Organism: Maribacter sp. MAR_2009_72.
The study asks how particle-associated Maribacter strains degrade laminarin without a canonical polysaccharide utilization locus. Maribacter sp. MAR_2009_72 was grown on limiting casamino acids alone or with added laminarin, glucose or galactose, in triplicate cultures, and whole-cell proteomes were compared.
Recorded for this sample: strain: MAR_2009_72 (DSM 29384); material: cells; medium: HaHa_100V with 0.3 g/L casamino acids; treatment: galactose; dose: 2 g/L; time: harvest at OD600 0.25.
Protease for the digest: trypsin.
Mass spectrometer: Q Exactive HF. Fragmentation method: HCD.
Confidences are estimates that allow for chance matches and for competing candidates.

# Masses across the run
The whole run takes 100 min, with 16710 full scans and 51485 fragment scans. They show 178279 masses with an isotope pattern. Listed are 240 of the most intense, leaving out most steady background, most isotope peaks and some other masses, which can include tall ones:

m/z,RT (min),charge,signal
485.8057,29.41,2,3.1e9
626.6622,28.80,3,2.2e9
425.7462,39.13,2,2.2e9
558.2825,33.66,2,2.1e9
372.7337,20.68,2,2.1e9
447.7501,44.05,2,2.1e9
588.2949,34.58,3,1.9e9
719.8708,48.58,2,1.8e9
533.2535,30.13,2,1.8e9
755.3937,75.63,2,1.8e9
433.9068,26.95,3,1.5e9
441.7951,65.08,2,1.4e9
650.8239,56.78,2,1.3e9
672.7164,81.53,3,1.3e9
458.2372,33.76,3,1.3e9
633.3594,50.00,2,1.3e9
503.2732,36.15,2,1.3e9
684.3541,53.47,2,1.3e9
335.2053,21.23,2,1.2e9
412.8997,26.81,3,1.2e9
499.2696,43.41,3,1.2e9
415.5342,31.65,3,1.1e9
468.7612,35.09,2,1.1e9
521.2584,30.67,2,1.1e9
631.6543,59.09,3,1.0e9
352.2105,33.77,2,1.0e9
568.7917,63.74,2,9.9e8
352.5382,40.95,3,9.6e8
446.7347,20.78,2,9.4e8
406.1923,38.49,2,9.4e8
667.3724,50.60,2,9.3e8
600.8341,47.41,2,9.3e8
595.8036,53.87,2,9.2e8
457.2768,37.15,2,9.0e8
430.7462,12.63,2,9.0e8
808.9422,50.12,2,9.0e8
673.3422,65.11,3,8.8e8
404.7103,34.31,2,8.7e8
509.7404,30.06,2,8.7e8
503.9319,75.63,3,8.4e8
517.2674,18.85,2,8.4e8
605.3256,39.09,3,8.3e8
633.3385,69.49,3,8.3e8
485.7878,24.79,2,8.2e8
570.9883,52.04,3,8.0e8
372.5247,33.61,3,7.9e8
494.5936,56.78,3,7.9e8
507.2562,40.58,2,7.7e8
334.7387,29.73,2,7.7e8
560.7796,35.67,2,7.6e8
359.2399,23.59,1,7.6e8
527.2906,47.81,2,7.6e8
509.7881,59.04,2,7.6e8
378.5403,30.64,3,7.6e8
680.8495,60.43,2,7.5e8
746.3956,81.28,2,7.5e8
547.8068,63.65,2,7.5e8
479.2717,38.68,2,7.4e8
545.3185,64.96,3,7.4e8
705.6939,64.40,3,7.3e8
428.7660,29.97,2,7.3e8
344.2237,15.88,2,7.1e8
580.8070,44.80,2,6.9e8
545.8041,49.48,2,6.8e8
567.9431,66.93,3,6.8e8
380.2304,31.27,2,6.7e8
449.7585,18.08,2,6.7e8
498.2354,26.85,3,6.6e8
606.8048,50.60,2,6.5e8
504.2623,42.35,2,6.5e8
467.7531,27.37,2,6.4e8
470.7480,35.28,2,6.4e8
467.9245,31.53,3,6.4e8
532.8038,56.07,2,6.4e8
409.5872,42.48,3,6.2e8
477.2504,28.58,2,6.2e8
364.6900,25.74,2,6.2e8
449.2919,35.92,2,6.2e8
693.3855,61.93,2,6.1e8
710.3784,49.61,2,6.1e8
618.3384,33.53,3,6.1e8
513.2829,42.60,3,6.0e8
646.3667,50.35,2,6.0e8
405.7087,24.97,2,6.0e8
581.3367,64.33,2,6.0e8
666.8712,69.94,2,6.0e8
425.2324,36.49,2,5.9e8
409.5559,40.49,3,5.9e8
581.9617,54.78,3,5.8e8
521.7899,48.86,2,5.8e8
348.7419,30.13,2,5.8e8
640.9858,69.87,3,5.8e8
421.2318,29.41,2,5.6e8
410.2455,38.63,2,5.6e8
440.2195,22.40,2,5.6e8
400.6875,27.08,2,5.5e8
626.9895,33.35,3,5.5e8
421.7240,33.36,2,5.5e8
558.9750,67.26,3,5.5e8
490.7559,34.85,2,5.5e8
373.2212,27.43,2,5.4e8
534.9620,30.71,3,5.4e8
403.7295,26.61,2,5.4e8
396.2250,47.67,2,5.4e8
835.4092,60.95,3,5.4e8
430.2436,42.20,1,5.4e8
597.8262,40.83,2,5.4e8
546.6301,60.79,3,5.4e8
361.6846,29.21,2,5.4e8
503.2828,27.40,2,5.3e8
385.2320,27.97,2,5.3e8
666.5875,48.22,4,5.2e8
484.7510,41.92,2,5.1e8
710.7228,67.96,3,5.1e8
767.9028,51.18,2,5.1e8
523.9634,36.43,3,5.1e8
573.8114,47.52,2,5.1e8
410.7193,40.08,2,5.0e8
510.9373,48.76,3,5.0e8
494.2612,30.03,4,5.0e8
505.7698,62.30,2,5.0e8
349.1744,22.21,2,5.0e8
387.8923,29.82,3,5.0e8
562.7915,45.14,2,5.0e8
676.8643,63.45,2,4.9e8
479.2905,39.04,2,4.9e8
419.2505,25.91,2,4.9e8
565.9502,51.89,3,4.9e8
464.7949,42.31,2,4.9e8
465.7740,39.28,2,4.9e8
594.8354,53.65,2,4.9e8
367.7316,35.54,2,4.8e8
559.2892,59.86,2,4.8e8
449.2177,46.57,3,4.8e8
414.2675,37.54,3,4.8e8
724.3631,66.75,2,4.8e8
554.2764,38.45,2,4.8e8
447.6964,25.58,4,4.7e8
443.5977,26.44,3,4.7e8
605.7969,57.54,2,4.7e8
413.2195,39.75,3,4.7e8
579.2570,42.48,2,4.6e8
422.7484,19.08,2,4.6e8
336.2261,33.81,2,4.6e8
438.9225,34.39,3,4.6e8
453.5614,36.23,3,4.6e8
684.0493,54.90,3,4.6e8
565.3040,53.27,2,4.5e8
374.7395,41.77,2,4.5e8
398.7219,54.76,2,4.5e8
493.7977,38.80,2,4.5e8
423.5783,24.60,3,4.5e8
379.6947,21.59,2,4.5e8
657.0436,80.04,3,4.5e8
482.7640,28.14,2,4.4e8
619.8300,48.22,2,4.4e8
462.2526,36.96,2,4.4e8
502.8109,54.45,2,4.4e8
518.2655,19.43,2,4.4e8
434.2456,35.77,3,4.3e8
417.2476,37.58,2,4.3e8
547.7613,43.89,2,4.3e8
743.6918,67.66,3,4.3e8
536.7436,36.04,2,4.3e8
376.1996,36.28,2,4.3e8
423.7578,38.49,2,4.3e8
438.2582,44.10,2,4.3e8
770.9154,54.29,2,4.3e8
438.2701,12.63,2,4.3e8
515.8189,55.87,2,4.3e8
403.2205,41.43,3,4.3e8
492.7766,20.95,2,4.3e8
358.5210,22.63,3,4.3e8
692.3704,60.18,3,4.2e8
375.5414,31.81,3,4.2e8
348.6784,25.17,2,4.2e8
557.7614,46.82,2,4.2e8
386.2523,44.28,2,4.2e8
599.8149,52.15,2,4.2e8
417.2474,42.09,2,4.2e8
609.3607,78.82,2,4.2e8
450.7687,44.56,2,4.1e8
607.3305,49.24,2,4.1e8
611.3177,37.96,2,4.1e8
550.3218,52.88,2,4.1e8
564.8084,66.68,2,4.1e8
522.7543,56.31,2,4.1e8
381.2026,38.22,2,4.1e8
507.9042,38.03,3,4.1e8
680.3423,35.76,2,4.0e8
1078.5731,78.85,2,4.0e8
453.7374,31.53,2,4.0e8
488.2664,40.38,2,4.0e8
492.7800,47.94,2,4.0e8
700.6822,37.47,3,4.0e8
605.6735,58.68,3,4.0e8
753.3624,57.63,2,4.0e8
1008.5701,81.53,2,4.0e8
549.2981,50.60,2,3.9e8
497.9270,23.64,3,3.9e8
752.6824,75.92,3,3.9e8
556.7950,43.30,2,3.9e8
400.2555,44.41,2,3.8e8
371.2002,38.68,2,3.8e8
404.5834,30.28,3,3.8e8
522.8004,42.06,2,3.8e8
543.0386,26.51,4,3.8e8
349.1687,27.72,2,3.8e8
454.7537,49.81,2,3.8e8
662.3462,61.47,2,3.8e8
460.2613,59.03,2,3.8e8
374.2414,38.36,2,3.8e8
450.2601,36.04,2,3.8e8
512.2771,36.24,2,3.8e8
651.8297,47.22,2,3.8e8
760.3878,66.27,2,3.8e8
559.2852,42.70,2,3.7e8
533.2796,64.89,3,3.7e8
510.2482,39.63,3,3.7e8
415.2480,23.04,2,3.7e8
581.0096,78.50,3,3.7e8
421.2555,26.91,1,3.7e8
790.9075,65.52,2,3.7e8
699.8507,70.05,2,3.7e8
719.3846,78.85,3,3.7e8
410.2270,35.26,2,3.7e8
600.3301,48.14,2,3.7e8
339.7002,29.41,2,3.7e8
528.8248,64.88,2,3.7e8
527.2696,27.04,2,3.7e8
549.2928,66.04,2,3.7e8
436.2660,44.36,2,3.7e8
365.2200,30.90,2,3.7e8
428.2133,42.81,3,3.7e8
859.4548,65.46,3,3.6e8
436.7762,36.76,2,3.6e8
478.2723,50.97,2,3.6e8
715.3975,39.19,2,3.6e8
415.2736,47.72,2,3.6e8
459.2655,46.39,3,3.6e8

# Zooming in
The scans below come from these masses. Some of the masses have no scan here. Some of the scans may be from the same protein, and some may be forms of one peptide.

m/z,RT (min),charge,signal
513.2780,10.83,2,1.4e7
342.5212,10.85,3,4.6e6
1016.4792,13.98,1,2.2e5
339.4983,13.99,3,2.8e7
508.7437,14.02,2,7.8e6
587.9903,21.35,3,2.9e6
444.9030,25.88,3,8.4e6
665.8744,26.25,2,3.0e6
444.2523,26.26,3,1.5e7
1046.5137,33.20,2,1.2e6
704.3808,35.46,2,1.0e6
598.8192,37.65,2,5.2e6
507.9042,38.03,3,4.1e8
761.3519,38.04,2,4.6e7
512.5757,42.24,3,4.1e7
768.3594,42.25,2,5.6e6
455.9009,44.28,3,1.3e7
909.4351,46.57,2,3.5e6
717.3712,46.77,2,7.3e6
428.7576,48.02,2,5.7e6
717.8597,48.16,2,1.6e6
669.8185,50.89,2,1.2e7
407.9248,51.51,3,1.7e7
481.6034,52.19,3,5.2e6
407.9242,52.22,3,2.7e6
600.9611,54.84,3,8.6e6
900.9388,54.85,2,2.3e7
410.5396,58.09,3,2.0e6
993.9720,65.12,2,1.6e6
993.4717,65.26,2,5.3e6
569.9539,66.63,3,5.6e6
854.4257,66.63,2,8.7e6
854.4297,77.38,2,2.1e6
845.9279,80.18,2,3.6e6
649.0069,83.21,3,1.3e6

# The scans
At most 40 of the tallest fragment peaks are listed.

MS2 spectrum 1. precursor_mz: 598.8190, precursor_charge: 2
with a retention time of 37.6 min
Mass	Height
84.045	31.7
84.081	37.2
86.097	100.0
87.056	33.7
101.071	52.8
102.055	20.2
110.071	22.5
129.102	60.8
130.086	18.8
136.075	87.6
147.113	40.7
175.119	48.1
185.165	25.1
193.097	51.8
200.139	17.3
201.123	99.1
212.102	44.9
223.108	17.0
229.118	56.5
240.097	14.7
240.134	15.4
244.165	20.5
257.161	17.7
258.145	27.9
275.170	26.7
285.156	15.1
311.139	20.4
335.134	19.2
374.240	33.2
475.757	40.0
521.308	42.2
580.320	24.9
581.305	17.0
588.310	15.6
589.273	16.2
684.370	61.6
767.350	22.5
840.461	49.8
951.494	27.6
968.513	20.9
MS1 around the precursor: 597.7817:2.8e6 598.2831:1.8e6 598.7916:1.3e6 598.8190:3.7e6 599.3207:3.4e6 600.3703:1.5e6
Assignment: VEQGVYFVQK 0.99
Ions assigned:
201.12,a2
136.08,immonium Y
684.37,y5
129.10,y1-18
229.12,b2
101.07,immonium Q
840.46,y7
521.31,y4
147.11,y1
84.08,immonium K-17
374.24,y3
84.05,immonium E-18
258.15,y2-17
951.49,y8-17
275.17,y2
968.51,y8
311.14,int(YF)
102.06,immonium E
130.09,y1-17
257.16,y2-18
285.16,int(QGV)

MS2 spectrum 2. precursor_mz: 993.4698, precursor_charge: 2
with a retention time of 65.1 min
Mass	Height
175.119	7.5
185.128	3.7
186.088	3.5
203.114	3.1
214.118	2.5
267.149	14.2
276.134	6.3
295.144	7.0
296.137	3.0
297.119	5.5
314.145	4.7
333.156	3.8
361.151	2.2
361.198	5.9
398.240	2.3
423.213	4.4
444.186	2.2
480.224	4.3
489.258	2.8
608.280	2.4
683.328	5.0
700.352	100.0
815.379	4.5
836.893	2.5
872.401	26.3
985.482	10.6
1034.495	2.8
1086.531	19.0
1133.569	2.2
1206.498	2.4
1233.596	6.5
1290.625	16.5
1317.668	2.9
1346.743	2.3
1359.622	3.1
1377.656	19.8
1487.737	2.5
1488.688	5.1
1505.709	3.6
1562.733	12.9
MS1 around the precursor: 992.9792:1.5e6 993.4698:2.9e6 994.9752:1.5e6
Assignment: FFQGQSGFTIGDPNQWR isolated at M+1 0.99
Ions assigned:
700.35,y5
872.40,y7
1377.66,y12
1086.53,y9
1290.63,y11
267.15,a2
1562.73,y14
985.48,y8
175.12,y1
295.14,b2
1233.60,y10
276.13,int(FQ)
361.20,y2
1488.69,y13-17
683.33,y5-17
314.15,int(QGQ)
815.38,y6
480.22,b4
333.16,int(FQG)
1505.71,y13
186.09,int(QG)
489.26,y3
836.89,y15-18^2
608.28,b5

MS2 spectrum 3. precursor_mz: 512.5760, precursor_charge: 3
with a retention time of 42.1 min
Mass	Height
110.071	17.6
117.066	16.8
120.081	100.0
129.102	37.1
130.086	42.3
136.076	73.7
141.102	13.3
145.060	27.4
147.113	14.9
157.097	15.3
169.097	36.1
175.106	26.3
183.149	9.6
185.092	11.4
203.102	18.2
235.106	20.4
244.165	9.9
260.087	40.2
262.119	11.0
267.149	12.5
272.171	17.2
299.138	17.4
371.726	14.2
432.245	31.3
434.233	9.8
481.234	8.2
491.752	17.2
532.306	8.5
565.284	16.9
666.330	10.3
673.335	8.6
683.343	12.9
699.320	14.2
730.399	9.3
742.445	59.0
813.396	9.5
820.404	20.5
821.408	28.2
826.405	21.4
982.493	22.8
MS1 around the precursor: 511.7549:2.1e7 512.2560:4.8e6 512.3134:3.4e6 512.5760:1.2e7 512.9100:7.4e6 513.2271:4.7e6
Assignment: SGDFFGVE[Methyl]NHPTSK 0.90
Ions assigned:
120.08,immonium F
130.09,y1-17
260.09,b3
129.10,y1-18
432.25,y4
145.06,b2
982.49,y9
826.41,y7
110.07,immonium H
491.75,y9^2
565.28,y10^2
117.07,a2
157.10,int(GV)
147.11,y1
683.34,y6

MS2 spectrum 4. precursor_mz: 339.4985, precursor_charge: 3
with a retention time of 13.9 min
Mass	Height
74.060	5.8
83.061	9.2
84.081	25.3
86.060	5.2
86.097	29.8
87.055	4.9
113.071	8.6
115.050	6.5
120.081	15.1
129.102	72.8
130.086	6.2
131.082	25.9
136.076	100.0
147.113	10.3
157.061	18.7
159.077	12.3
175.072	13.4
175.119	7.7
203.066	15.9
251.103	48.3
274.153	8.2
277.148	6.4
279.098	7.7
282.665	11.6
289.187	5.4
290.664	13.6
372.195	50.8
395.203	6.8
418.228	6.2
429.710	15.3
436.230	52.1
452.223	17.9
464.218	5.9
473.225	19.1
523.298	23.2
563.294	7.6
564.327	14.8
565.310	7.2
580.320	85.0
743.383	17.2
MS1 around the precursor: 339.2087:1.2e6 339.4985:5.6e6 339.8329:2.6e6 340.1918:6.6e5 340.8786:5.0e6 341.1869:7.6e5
Assignment: ASDYGGYRK 0.99
Ions assigned:
136.08,immonium Y
580.32,y5
129.10,y1-18
372.20,y6^2
251.10,int(DY-28)
131.08,a2
84.08,immonium K-17
523.30,y4
473.23,y8^2
743.38,y6
203.07,int(SD)
429.71,y7^2
290.66,y5^2
175.07,int(SD-28)
159.08,b2
147.11,y1
279.10,int(DY)
563.29,y5-17
115.05,int(GG)
130.09,y1-17
464.22,y8-18^2
74.06,y1^2
87.06,int(GG-28)

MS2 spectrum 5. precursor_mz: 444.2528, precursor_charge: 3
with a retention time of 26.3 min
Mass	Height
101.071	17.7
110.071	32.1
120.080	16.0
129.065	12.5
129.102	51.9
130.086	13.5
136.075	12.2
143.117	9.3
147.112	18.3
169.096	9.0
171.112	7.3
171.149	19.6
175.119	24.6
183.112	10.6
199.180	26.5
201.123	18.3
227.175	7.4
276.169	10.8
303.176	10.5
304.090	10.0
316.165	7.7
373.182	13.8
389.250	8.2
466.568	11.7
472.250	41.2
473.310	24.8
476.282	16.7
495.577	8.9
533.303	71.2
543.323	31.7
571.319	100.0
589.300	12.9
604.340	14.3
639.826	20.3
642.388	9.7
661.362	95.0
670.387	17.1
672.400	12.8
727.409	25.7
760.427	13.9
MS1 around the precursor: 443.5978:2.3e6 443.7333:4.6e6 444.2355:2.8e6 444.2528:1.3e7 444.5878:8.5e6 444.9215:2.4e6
Assignment: TRDVVVGAGSTLR 0.99
Ions assigned:
571.32,b5
661.36,y7
533.30,y5
472.25,b4
543.32,a5
727.41,b7
175.12,y1
101.07,int(GA-28)
670.39,b6
476.28,y4
604.34,y6
760.43,y8
373.18,b3
129.07,int(GA)
642.39,a6
389.25,y3

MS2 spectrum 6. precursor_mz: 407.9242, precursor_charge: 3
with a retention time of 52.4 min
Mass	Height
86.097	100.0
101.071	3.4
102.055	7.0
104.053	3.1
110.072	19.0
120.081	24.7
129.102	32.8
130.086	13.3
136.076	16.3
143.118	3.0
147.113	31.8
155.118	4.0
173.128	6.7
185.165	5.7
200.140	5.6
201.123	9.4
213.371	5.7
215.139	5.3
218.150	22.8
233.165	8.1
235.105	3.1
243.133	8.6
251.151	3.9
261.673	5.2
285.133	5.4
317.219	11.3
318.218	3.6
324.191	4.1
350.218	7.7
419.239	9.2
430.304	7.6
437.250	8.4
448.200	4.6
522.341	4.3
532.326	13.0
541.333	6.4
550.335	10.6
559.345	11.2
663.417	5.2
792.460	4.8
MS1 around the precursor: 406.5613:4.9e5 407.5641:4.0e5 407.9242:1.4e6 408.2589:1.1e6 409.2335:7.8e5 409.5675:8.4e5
Assignment: VIHSLIEIVAK 0.99
Ions assigned:
86.10,immonium L/I
129.10,y1-18
147.11,y1
218.15,y2
110.07,immonium H
130.09,y1-17
532.33,b5-18
317.22,y3
559.35,y5
550.34,b5
201.12,y2-17
419.24,b4-18
243.13,int(IE)
437.25,b4
350.22,b3
430.30,y4
102.06,immonium E
541.33,y5-18
185.17,a2
200.14,y2-18
215.14,int(IE-28)
663.42,b6
792.46,b7
522.34,a5
251.15,int(IH)

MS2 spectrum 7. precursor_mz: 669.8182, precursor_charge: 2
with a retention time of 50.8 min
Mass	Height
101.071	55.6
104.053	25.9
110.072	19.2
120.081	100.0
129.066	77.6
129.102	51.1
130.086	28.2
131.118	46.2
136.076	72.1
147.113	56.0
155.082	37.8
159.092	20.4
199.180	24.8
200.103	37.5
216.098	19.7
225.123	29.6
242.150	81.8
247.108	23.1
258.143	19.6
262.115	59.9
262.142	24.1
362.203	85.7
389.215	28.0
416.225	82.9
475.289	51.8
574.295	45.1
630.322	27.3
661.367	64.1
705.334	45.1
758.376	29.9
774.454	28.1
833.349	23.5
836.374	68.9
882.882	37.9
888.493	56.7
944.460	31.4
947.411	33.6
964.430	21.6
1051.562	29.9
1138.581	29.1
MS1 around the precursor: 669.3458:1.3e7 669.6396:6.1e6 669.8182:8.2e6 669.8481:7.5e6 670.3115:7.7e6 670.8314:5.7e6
Assignment: GGFLQMMGQNQK 0.99
Ions assigned:
120.08,immonium F
836.37,y7
262.12,b3
147.11,y1
101.07,immonium Q
129.10,y1-18
574.30,y5
705.33,y6
947.41,y8-17
130.09,y1-17
389.22,y3
104.05,immonium M
964.43,y8
258.14,y2-17

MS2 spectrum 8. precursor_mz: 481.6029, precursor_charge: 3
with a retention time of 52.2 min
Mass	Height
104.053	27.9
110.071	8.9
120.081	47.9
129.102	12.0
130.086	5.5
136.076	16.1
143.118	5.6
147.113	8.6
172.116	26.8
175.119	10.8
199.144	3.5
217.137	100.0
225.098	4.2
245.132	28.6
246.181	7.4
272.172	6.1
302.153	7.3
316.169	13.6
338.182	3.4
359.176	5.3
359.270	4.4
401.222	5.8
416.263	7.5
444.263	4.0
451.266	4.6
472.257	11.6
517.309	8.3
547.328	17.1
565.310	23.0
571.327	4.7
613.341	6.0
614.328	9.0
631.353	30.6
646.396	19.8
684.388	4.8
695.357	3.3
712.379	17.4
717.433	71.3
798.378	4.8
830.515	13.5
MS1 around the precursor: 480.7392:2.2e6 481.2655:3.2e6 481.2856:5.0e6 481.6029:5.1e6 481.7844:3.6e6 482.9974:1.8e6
Assignment: HSLLNFVNTGALR isolated at M+1 0.99
Ions assigned:
120.08,immonium F
631.35,y6
565.31,b5
712.38,b6
175.12,y1
614.33,y6-17
110.07,immonium H
517.31,y5
416.26,y4
613.34,y6-18
684.39,a6
451.27,b4
225.10,b2
338.18,b3
695.36,b6-17

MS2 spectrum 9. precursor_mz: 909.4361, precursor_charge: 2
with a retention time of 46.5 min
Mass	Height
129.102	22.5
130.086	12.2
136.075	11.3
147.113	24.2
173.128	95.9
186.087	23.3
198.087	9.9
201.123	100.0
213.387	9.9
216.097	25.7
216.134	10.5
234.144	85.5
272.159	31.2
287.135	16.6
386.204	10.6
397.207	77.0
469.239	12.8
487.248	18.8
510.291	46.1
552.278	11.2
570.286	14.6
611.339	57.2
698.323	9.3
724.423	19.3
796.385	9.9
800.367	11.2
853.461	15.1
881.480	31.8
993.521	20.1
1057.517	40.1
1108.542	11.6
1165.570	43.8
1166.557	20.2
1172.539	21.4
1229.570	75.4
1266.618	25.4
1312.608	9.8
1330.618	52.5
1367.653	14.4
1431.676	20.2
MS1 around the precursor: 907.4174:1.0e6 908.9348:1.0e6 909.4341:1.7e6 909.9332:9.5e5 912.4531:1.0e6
Assignment: SLANTTGDGM[Oxidation]ELTLYSK isolated at M+1 0.99
Ions assigned:
201.12,b2
173.13,a2
234.14,y2
397.21,y3
1229.57,y11
611.34,y5
1330.62,y12
510.29,y4
1165.57,y11-64
1057.52,y9
272.16,b3
216.10,int(NT)
1266.62,y12-64
147.11,y1
186.09,int(AN)
129.10,y1-18
1172.54,y10
1431.68,y13
993.52,y9-64
724.42,y6
487.25,b5
287.14,int(ANT)
853.46,y7
570.29,b6-18
469.24,b5-18
130.09,y1-17
136.08,immonium Y
800.37,y15-17^2
386.20,b4
216.13,y2-18
198.09,int(NT-18)
1312.61,y12-18

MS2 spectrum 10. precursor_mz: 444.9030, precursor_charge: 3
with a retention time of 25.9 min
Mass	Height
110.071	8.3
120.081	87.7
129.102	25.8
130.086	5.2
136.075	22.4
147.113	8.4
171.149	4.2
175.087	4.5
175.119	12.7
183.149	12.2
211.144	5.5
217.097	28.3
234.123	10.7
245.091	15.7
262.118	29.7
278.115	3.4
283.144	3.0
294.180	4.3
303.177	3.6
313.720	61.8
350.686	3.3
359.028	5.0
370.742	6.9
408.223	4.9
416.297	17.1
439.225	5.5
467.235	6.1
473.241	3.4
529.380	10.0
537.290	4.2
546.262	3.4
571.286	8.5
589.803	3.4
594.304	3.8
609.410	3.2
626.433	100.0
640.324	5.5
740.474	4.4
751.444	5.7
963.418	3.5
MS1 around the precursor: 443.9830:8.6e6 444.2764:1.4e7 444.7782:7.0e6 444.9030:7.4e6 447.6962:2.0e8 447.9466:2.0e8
Assignment: KLKDYNYNFK 0.99
Ions assigned:
120.08,immonium F
129.10,y1-18
136.08,immonium Y
571.29,y4
147.11,y1
439.23,precursor-17^3
130.09,y1-17
408.22,y3
294.18,y2
963.42,y7
546.26,y8^2

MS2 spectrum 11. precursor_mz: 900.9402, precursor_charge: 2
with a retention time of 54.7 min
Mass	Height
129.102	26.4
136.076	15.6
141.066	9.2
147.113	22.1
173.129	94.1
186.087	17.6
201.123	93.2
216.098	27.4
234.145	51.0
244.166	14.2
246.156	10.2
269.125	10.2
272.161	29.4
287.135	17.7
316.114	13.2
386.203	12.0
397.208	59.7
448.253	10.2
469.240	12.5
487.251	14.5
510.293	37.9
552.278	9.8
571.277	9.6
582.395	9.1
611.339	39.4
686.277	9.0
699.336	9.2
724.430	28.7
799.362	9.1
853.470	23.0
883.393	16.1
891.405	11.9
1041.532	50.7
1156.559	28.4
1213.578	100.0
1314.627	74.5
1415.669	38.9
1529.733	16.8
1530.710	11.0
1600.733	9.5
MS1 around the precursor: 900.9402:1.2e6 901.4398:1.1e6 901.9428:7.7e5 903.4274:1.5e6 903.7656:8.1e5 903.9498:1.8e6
Assignment: SLANTTGDGMELTLYSK 0.99
Ions assigned:
1213.58,y11
173.13,a2
201.12,b2
1314.63,y12
397.21,y3
234.15,y2
1041.53,y9
611.34,y5
1415.67,y13
510.29,y4
272.16,b3
724.43,y6
1156.56,y10
216.10,int(NT)
129.10,y1-18
853.47,y7
147.11,y1
287.14,int(ANT)
186.09,int(AN)
1529.73,y14
136.08,immonium Y
487.25,b5
244.17,a3
469.24,b5-18
386.20,b4
269.13,int(ANT-18)
571.28,b6-17
699.34,y13-18^2
799.36,b9-18

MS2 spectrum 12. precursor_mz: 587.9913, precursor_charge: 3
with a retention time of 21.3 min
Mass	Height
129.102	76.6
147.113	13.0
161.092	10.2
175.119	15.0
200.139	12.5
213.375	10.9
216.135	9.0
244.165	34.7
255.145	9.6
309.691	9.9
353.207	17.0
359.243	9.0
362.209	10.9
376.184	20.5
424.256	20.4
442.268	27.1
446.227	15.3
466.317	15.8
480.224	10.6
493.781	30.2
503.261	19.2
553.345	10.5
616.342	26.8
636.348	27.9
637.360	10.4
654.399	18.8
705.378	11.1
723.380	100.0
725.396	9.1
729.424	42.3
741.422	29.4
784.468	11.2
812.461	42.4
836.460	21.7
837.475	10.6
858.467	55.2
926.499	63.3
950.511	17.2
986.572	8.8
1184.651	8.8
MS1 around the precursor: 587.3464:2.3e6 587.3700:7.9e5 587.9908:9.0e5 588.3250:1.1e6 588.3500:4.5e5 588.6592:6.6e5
Assignment: RPIVSTSANISGHPTPK 0.99
Ions assigned:
723.38,y7
129.10,y1-18
926.50,b9
812.46,b8
244.17,y2
741.42,b7
636.35,y6
442.27,y4
836.46,y8
424.26,y4-18
654.40,b6
950.51,y9
466.32,b4
175.12,b3-18^2
147.11,y1
784.47,a8
705.38,y7-18
362.21,b7-18^2
553.35,b5
637.36,b6-17

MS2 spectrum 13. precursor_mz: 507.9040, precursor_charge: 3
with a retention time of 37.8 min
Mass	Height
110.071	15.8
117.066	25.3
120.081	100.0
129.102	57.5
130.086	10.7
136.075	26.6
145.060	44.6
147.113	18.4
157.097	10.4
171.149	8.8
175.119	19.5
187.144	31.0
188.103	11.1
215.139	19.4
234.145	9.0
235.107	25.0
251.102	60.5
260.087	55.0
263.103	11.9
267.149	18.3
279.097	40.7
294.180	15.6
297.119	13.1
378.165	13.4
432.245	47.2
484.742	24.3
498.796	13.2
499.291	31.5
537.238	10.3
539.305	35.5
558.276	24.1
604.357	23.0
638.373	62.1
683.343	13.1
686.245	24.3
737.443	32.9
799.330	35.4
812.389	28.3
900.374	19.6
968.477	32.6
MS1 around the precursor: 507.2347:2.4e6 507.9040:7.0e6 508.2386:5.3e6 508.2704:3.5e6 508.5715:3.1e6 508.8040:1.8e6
Relative to scan 3, the neutral mass is about 14.02 Da lighter. Shared peaks include that scan's b2, b3, y1, y4 and y6. Moved by the same mass, divided by the ion's charge: scan 3's y7 to 812.39, y9 to 968.48, y9^2 to 484.74, y10^2 to 558.28.
Assignment: SGDFFGVENHPTSK 0.99
Ions assigned:
120.08,immonium F
129.10,y1-18
260.09,b3
432.25,y4
145.06,b2
968.48,y9
812.39,y7
117.07,a2
235.11,int(DF-28)
484.74,y9^2
558.28,y10^2
147.11,y1
110.07,immonium H
683.34,y6
263.10,int(DF)
130.09,y1-17
157.10,int(GV)
234.15,y2

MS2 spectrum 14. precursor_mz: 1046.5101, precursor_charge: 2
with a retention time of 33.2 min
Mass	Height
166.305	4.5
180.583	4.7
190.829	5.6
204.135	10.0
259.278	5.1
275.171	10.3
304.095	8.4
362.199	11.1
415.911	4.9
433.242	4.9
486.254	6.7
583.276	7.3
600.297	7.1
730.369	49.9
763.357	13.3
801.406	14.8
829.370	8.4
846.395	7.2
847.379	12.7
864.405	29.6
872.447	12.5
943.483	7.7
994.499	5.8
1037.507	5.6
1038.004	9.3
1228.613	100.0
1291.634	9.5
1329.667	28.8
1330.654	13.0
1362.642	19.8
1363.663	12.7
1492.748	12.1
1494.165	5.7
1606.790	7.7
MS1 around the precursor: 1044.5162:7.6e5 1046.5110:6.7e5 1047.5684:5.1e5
Assignment: unknown

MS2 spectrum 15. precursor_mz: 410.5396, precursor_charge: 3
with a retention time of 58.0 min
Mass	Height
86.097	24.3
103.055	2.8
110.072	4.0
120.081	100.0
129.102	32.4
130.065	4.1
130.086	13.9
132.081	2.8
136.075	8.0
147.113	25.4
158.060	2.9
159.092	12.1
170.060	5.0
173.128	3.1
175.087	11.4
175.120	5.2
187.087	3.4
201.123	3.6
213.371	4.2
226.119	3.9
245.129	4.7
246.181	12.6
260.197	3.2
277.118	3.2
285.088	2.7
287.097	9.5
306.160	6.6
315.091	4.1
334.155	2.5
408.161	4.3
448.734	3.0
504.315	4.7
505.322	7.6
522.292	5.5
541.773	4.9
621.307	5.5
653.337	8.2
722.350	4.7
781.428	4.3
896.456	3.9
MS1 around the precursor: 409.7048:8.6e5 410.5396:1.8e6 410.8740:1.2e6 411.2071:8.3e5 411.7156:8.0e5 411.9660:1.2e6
Assignment: FWDKMFEVK 0.99
Ions assigned:
120.08,immonium F
129.10,y1-18
147.11,y1
130.09,y1-17
246.18,y2
159.09,immonium W
653.34,y5
306.16,a2
522.29,y4
541.77,y8^2
408.16,int(MFE)
781.43,y6
896.46,y7
277.12,int(FE)
448.73,y7^2
334.16,b2

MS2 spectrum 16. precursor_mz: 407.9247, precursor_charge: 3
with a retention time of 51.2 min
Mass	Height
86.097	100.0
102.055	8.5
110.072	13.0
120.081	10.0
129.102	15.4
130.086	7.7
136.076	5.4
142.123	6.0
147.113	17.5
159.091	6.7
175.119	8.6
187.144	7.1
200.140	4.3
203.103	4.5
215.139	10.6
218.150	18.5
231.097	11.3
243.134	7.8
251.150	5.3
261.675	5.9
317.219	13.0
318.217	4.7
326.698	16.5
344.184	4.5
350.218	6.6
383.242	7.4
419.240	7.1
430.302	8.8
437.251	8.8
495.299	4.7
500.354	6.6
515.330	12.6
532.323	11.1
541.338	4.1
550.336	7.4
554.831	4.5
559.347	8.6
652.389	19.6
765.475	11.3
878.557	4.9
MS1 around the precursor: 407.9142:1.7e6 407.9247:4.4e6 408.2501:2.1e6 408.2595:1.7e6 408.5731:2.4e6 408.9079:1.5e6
The same precursor as scan 6. Recurring here: scan 6's b3, b4, b5, y1, y2, y3, y4 and y5.
Assignment: VIHSLIEIVAK 0.99
Ions assigned:
86.10,immonium L/I
218.15,y2
147.11,y1
129.10,y1-18
317.22,y3
110.07,immonium H
532.32,b5-18
215.14,int(IE-28)
430.30,y4
437.25,b4
559.35,y5
102.06,immonium E
243.13,int(IE)
130.09,y1-17
550.34,b5
419.24,b4-18
350.22,b3
251.15,int(IH)
200.14,y2-18
541.34,y5-18

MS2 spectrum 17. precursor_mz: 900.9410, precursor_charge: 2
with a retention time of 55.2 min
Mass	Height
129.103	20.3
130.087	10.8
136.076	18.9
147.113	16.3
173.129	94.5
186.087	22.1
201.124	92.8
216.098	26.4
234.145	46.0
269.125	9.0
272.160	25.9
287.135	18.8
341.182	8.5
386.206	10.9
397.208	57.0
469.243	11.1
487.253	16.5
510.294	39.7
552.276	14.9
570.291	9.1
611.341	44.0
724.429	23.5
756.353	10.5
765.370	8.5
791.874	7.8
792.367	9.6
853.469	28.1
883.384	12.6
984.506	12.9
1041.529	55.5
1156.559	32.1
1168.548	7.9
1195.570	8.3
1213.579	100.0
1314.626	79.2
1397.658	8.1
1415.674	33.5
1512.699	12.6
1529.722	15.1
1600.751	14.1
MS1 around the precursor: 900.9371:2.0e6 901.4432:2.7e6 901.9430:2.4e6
Same precursor as scan 11. The peaks in common include that scan's y6, y7, y9, y10, y11, y12, y13 and y14.
Assignment: SLANTTGDGMELTLYSK 0.99
Ions assigned:
1213.58,y11
173.13,a2
201.12,b2
1314.63,y12
397.21,y3
1041.53,y9
234.15,y2
611.34,y5
510.29,y4
1415.67,y13
1156.56,y10
853.47,y7
216.10,int(NT)
272.16,b3
724.43,y6
186.09,int(AN)
129.10,y1-18
136.08,immonium Y
287.14,int(ANT)
487.25,b5
147.11,y1
1529.72,y14
1600.75,y15
984.51,y8
1512.70,y14-17
469.24,b5-18
386.21,b4
130.09,y1-17
756.35,y14-18^2
792.37,y15-17^2
570.29,b6-18
269.13,int(ANT-18)
765.37,y14^2
1195.57,y11-18
1397.66,y13-18
791.87,y15-18^2

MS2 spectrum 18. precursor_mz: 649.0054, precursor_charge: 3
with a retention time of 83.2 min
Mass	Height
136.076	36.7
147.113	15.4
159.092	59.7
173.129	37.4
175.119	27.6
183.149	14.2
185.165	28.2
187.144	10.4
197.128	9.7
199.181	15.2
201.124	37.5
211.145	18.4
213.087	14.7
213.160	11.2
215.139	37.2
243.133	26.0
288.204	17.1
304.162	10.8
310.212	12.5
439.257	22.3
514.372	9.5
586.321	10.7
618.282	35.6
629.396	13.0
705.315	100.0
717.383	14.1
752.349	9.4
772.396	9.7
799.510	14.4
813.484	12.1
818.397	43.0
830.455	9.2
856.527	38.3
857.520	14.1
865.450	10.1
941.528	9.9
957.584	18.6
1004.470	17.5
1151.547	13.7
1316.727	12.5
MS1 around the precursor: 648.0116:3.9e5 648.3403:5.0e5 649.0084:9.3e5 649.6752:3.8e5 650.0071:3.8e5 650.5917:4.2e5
Assignment: EILPLVEFWLSGQEER 0.99
Ions assigned:
705.32,y6
159.09,immonium W
818.40,y7
201.12,int(LS)
173.13,int(LS-28)
215.14,a2
618.28,y5
185.17,int(LV-28)
175.12,y1
243.13,b2
439.26,int(PLVE)
211.15,int(LP)
1004.47,y8
183.15,int(LP-28)
1151.55,y9
310.21,int(PLV)
213.16,int(LV)
304.16,y2
586.32,int(PLVEF)
941.53,b8
772.40,int(PLVEFW)

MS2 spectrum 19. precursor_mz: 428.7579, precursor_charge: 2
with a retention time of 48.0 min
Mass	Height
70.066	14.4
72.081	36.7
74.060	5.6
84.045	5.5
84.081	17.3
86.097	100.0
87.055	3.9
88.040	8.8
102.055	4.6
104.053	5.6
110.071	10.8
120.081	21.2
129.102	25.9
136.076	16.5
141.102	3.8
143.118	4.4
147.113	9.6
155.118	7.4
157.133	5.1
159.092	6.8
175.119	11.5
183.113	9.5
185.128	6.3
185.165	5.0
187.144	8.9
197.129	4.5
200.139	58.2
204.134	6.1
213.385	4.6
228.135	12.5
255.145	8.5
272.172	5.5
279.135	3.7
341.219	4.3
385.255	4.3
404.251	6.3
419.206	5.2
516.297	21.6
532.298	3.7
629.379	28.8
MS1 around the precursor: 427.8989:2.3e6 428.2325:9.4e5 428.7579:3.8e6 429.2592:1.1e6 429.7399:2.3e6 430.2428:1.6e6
Assignment: NILMLPR 0.99
Ions assigned:
86.10,immonium L/I
200.14,a2
629.38,y5
516.30,y4
70.07,immonium P
228.14,b2
175.12,y1
255.15,y2-17
104.05,immonium M
272.17,y2
385.26,y3
341.22,b3
87.06,a1

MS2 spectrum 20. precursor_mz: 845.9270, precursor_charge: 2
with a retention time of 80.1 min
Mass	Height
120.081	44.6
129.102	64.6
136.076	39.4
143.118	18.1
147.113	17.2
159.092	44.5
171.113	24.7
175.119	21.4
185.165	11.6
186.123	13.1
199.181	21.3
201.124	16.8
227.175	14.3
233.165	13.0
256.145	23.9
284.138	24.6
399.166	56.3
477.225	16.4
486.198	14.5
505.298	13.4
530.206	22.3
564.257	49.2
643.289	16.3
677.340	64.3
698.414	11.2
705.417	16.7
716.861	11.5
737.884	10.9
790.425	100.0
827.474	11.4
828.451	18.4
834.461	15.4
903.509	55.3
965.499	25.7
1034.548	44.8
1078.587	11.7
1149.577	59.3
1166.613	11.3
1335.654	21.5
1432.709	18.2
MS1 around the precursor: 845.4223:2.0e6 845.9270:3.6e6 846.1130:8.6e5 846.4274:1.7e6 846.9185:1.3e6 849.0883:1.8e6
Assignment: GLSPWDMIILSNMGR isolated at M+1 0.99
From: TPM domain-containing protein (SAMN05192545_0178, A0ABY0TZ34, Maribacter dokdonensis)
Ions assigned:
790.43,y7
677.34,y6
1149.58,y10
399.17,int(PWD)
903.51,y8
564.26,y5
1034.55,y9
159.09,immonium W
171.11,b2
284.14,int(PW)
256.15,int(PW-28)
530.21,int(PWDM)
1335.65,y11
175.12,y1
199.18,int(II-28)
1432.71,y12
143.12,a2
201.12,int(LS)
477.23,y4
643.29,int(PWDMI)
486.20,int(SPWD)
227.18,int(II)
716.86,y12^2

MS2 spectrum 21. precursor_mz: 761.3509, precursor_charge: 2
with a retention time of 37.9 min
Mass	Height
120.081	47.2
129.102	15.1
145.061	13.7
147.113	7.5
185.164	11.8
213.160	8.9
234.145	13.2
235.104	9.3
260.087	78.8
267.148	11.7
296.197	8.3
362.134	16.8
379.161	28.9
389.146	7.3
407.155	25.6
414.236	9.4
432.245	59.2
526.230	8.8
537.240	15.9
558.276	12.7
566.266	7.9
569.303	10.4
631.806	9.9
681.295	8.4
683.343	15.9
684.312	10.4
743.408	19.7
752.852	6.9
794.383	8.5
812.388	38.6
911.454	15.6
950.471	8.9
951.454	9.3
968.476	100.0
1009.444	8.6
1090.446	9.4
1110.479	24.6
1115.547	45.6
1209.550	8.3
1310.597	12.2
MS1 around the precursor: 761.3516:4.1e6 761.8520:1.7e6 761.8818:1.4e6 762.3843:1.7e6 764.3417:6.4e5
The same neutral mass as scan 13, at another charge and at about the same time. The peaks in common include that scan's b3, y1, y2, y4, y6, y7, y9 and y10^2.
Assignment: SGDFFGVENHPTSK 0.99
Ions assigned:
968.48,y9
260.09,b3
432.25,y4
120.08,immonium F
1115.55,y10
812.39,y7
379.16,a4
407.16,b4
683.34,y6
911.45,y8
129.10,y1-18
145.06,b2
234.15,y2
558.28,y10^2
569.30,y5
631.81,y11^2
1090.45,b10
414.24,y4-18
951.45,y9-17
950.47,y9-18
794.38,y7-18
147.11,y1
389.15,b4-18
Further peaks fit a co-eluting peptide: VITVTNDVDYNNR, charge 2, m/z 761.88; its peaks: b2 213.16, y4 566.27, y5 681.30, y9 1110.48, y10 1209.55, y11 1310.60

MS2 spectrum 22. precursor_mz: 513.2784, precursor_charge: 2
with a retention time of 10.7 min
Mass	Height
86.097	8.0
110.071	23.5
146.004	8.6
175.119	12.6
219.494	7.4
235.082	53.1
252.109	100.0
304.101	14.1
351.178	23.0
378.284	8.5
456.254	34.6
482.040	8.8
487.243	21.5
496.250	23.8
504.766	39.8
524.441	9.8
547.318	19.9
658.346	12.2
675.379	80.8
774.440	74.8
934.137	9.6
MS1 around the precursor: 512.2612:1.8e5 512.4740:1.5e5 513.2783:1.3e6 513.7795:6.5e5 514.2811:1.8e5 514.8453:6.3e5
Assignment: NHVQTIASR 0.99
Ions assigned:
252.11,b2
675.38,y6
774.44,y7
235.08,b2-17
504.77,precursor-17^2
456.25,y8^2
110.07,immonium H
351.18,b3
547.32,y5
175.12,y1
658.35,y6-17
86.10,immonium L/I

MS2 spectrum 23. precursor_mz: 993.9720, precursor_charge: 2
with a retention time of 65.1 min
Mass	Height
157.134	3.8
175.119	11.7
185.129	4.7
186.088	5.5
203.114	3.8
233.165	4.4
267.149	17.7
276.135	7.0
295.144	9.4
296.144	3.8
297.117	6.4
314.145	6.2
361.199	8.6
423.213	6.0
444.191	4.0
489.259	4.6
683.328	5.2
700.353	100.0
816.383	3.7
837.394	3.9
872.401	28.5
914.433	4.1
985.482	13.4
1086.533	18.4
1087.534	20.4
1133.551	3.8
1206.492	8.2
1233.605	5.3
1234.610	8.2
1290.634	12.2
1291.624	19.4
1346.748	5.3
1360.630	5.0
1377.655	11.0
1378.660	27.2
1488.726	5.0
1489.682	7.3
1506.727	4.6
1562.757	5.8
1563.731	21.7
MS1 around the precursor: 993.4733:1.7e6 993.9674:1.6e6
Assignment: FFQGQSGFTIGDPNQWR isolated at M+2 0.98
Ions assigned:
700.35,y5
872.40,y7
1378.66,y12 M+1
1087.53,y9 M+1
1086.53,y9
267.15,a2
985.48,y8
1290.63,y11
175.12,y1
1377.66,y12
295.14,b2
361.20,y2
1234.61,y10 M+1
276.14,int(FQ)
314.15,int(QGQ)
186.09,int(QG)
1233.61,y10
683.33,y5-17
1360.63,y12-17
489.26,y3
837.39,y15-17^2

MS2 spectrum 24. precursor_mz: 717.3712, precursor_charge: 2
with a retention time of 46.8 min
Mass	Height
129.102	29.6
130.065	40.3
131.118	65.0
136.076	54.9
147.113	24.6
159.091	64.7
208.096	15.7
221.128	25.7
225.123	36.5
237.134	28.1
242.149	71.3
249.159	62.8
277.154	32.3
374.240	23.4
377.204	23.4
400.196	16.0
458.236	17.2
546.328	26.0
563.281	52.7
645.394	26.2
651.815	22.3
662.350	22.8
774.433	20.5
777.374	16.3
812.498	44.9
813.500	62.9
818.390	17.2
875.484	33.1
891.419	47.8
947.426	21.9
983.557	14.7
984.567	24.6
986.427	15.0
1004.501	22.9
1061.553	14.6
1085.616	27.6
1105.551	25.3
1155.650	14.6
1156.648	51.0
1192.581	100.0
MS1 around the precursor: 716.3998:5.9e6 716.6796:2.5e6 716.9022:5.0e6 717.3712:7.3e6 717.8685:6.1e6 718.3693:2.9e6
Assignment: IQSTINDVWTEK 0.90
Ions assigned:
1192.58,y10
242.15,b2
159.09,immonium W
563.28,y4
891.42,y7
225.12,b2-17
129.10,y1-18
1105.55,y9
147.11,y1
377.20,y3
1004.50,y8
662.35,y5
651.82,y11-18^2
777.37,y6

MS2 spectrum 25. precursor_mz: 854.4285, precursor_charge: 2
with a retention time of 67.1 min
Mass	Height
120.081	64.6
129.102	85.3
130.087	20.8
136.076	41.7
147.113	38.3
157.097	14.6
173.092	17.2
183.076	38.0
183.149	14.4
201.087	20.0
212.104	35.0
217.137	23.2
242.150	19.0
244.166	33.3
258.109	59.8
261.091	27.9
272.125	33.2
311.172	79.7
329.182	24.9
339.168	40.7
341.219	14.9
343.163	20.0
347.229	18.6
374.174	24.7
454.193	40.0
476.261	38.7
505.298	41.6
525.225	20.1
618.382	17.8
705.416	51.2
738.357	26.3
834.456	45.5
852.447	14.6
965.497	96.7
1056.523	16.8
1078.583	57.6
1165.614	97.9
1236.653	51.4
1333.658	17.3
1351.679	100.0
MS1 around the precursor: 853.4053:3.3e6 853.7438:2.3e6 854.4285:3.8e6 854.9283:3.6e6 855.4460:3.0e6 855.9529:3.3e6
Assignment: EAGVDASLMESLGTSIK 0.99
Ions assigned:
1351.68,y13
1165.61,y11
965.50,y9
129.10,y1-18
258.11,b3
1078.58,y10
1236.65,y12
705.42,y7
834.46,y8
505.30,y5
339.17,b4-18
454.19,b5-18
147.11,y1
183.08,b2-18
272.13,int(GVD)
261.09,int(ME)
374.17,int(LME)
130.09,y1-17
525.23,b6-18
343.16,int(AGVD)
201.09,b2
347.23,y3
618.38,y6
1333.66,y13-18
173.09,a2
157.10,int(GV)

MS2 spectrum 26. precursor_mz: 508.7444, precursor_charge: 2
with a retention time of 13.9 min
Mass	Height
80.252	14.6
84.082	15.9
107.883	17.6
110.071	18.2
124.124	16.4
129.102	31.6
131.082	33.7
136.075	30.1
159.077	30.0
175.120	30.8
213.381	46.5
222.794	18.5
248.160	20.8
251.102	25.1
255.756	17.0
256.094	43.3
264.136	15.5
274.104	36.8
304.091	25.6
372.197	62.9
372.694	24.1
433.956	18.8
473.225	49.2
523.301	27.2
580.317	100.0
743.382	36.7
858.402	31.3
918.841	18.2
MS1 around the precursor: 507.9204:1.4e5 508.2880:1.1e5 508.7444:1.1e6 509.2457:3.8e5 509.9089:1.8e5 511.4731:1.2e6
The same neutral mass as scan 4, in a different charge state and at about the same time. Shared peaks include that scan's b2, y4, y5, y6, y6^2 and y8^2.
Assignment: ASDYGGYRK 0.99
Ions assigned:
580.32,y5
372.20,y6^2
473.23,y8^2
256.09,b3-18
274.10,b3
743.38,y6
131.08,a2
129.10,y1-18
858.40,y7
136.08,immonium Y
159.08,b2
523.30,y4
84.08,immonium K-17

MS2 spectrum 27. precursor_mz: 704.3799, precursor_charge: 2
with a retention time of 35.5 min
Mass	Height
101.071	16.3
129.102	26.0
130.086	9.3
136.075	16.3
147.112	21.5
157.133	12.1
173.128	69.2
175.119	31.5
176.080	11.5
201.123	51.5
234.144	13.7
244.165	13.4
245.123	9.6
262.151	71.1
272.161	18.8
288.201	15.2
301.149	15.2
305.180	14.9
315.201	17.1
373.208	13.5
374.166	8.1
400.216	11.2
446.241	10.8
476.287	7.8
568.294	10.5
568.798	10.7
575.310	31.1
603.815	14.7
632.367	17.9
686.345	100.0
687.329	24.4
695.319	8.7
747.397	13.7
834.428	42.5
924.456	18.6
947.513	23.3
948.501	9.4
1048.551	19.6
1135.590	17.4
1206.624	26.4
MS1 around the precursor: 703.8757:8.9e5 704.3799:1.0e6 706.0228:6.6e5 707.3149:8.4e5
Assignment: SIASTISDSKELR isolated at M+1 0.99
Ions assigned:
173.13,a2
201.12,b2
834.43,y7
175.12,y1
1206.62,y11
947.51,y8
1048.55,y9
272.16,b3
632.37,y5
1135.59,y10
288.20,y2
603.82,y11^2
747.40,y6
373.21,int(IAST)
244.17,a3
400.22,y3-17
568.80,y10^2 M+1
568.29,y10^2

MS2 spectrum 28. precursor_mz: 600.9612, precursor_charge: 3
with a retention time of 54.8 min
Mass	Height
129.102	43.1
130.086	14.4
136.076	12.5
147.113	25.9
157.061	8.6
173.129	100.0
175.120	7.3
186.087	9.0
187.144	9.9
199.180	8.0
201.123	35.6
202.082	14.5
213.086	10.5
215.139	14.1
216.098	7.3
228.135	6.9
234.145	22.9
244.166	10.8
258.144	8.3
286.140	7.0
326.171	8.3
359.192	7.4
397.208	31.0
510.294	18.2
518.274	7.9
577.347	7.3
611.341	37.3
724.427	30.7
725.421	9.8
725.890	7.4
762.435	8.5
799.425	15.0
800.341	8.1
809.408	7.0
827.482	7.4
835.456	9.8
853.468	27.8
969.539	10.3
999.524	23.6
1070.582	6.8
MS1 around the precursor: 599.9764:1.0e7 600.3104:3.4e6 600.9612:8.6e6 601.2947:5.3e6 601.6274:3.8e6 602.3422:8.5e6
The same neutral mass as scan 11, at another charge and at about the same time. The peaks in common include scan 11's b2, y1, y2, y3, y4, y5, y6 and y7.
Assignment: SLANTTGDGMELTLYSK 0.99
Ions assigned:
173.13,a2
129.10,y1-18
611.34,y5
201.12,b2
397.21,y3
724.43,y6
853.47,y7
147.11,y1
234.15,y2
510.29,y4
130.09,y1-17
215.14,int(LT)
136.08,immonium Y
244.17,a3
187.14,int(LT-28)
835.46,y7-18
186.09,int(AN)
800.34,b9-17
216.10,int(NT)

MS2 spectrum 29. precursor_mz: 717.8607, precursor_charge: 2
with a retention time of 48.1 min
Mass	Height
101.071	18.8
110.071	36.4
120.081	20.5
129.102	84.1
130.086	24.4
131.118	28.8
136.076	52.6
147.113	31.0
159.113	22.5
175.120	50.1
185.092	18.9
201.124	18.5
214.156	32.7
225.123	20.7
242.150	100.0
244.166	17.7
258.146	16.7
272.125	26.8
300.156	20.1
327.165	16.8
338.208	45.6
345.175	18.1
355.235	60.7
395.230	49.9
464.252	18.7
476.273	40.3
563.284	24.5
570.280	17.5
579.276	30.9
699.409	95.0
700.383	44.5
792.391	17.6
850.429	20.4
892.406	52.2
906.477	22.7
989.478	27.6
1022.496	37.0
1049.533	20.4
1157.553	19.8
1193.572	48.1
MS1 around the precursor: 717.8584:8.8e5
Relative to scan 24, the neutral mass is about 0.98 Da heavier. The peaks in common include that scan's b2, y1 and y4. Moved by the same mass: scan 24's y7 to 892.41, y10 to 1193.57.
Assignment: IQSTIN[Deamidated]DVWTEK 0.80
Ions assigned:
242.15,b2
129.10,y1-18
892.41,y7
1193.57,y10
214.16,a2
147.11,y1
563.28,y4
130.09,y1-17
225.12,b2-17
101.07,immonium Q
258.15,y2-18

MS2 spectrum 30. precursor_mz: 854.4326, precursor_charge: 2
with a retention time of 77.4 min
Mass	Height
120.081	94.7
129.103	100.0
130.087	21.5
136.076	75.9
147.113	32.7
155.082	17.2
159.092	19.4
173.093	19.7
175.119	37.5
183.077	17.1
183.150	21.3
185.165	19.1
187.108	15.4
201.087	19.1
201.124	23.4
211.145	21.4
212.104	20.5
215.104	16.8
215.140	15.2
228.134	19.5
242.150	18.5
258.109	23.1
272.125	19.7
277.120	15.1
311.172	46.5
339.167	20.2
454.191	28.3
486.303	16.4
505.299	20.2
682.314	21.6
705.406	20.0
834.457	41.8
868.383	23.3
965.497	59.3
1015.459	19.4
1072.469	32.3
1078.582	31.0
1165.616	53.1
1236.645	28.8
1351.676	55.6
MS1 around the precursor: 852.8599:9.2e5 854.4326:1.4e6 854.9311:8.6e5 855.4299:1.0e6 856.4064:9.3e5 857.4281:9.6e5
The same precursor as scan 25, but 10 min later. Shared peaks include scan 25's y5, y7, y8, y9, y10, y11, y12 and y13.
Assignment: EAGVDASLMESLGTSIK 0.90
Ions assigned:
129.10,y1-18
965.50,y9
1351.68,y13
1165.62,y11
834.46,y8
147.11,y1
1072.47,b11-18
1078.58,y10
1236.65,y12
454.19,b5-18
201.12,int(SL)
258.11,b3
130.09,y1-17
505.30,y5
339.17,b4-18
705.41,y7
272.13,int(GVD)
173.09,a2
228.13,int(AGV)
201.09,b2
183.08,b2-18
215.10,int(VD)
187.11,int(VD-28)

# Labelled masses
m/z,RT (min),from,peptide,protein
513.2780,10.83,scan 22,NHVQTIASR,-
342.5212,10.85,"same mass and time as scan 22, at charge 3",NHVQTIASR,-
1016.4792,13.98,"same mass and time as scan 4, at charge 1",ASDYGGYRK,-
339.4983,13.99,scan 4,ASDYGGYRK,-
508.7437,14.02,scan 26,ASDYGGYRK,-
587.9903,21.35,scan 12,RPIVSTSANISGHPTPK,-
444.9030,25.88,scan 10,KLKDYNYNFK,-
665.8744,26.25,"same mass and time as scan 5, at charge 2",TRDVVVGAGSTLR,-
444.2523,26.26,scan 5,TRDVVVGAGSTLR,-
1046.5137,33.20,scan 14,no label,-
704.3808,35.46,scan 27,SIASTISDSKELR isolated at M+1,-
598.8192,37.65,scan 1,VEQGVYFVQK,-
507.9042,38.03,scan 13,SGDFFGVENHPTSK,-
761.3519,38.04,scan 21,SGDFFGVENHPTSK,-
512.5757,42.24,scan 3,SGDFFGVE[Methyl]NHPTSK,-
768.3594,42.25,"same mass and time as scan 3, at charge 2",SGDFFGVE[Methyl]NHPTSK,-
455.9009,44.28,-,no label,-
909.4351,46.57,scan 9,SLANTTGDGM[Oxidation]ELTLYSK isolated at M+1,-
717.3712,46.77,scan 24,IQSTINDVWTEK,-
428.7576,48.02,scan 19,NILMLPR,-
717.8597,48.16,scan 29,IQSTIN[Deamidated]DVWTEK (uncertain),-
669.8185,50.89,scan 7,GGFLQMMGQNQK,-
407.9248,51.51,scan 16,VIHSLIEIVAK,-
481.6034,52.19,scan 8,HSLLNFVNTGALR isolated at M+1,-
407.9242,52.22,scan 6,VIHSLIEIVAK,-
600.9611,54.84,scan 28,SLANTTGDGMELTLYSK,-
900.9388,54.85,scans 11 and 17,SLANTTGDGMELTLYSK,-
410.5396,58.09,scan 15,FWDKMFEVK,-
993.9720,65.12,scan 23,FFQGQSGFTIGDPNQWR isolated at M+2,-
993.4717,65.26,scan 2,FFQGQSGFTIGDPNQWR isolated at M+1,-
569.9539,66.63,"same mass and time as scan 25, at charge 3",EAGVDASLMESLGTSIK,-
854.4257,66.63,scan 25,EAGVDASLMESLGTSIK,-
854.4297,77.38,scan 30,EAGVDASLMESLGTSIK,-
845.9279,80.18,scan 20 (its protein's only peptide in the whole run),GLSPWDMIILSNMGR isolated at M+1,TPM domain-containing protein (A0ABY0TZ34) (rests on one peptide)
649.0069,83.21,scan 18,EILPLVEFWLSGQEER,-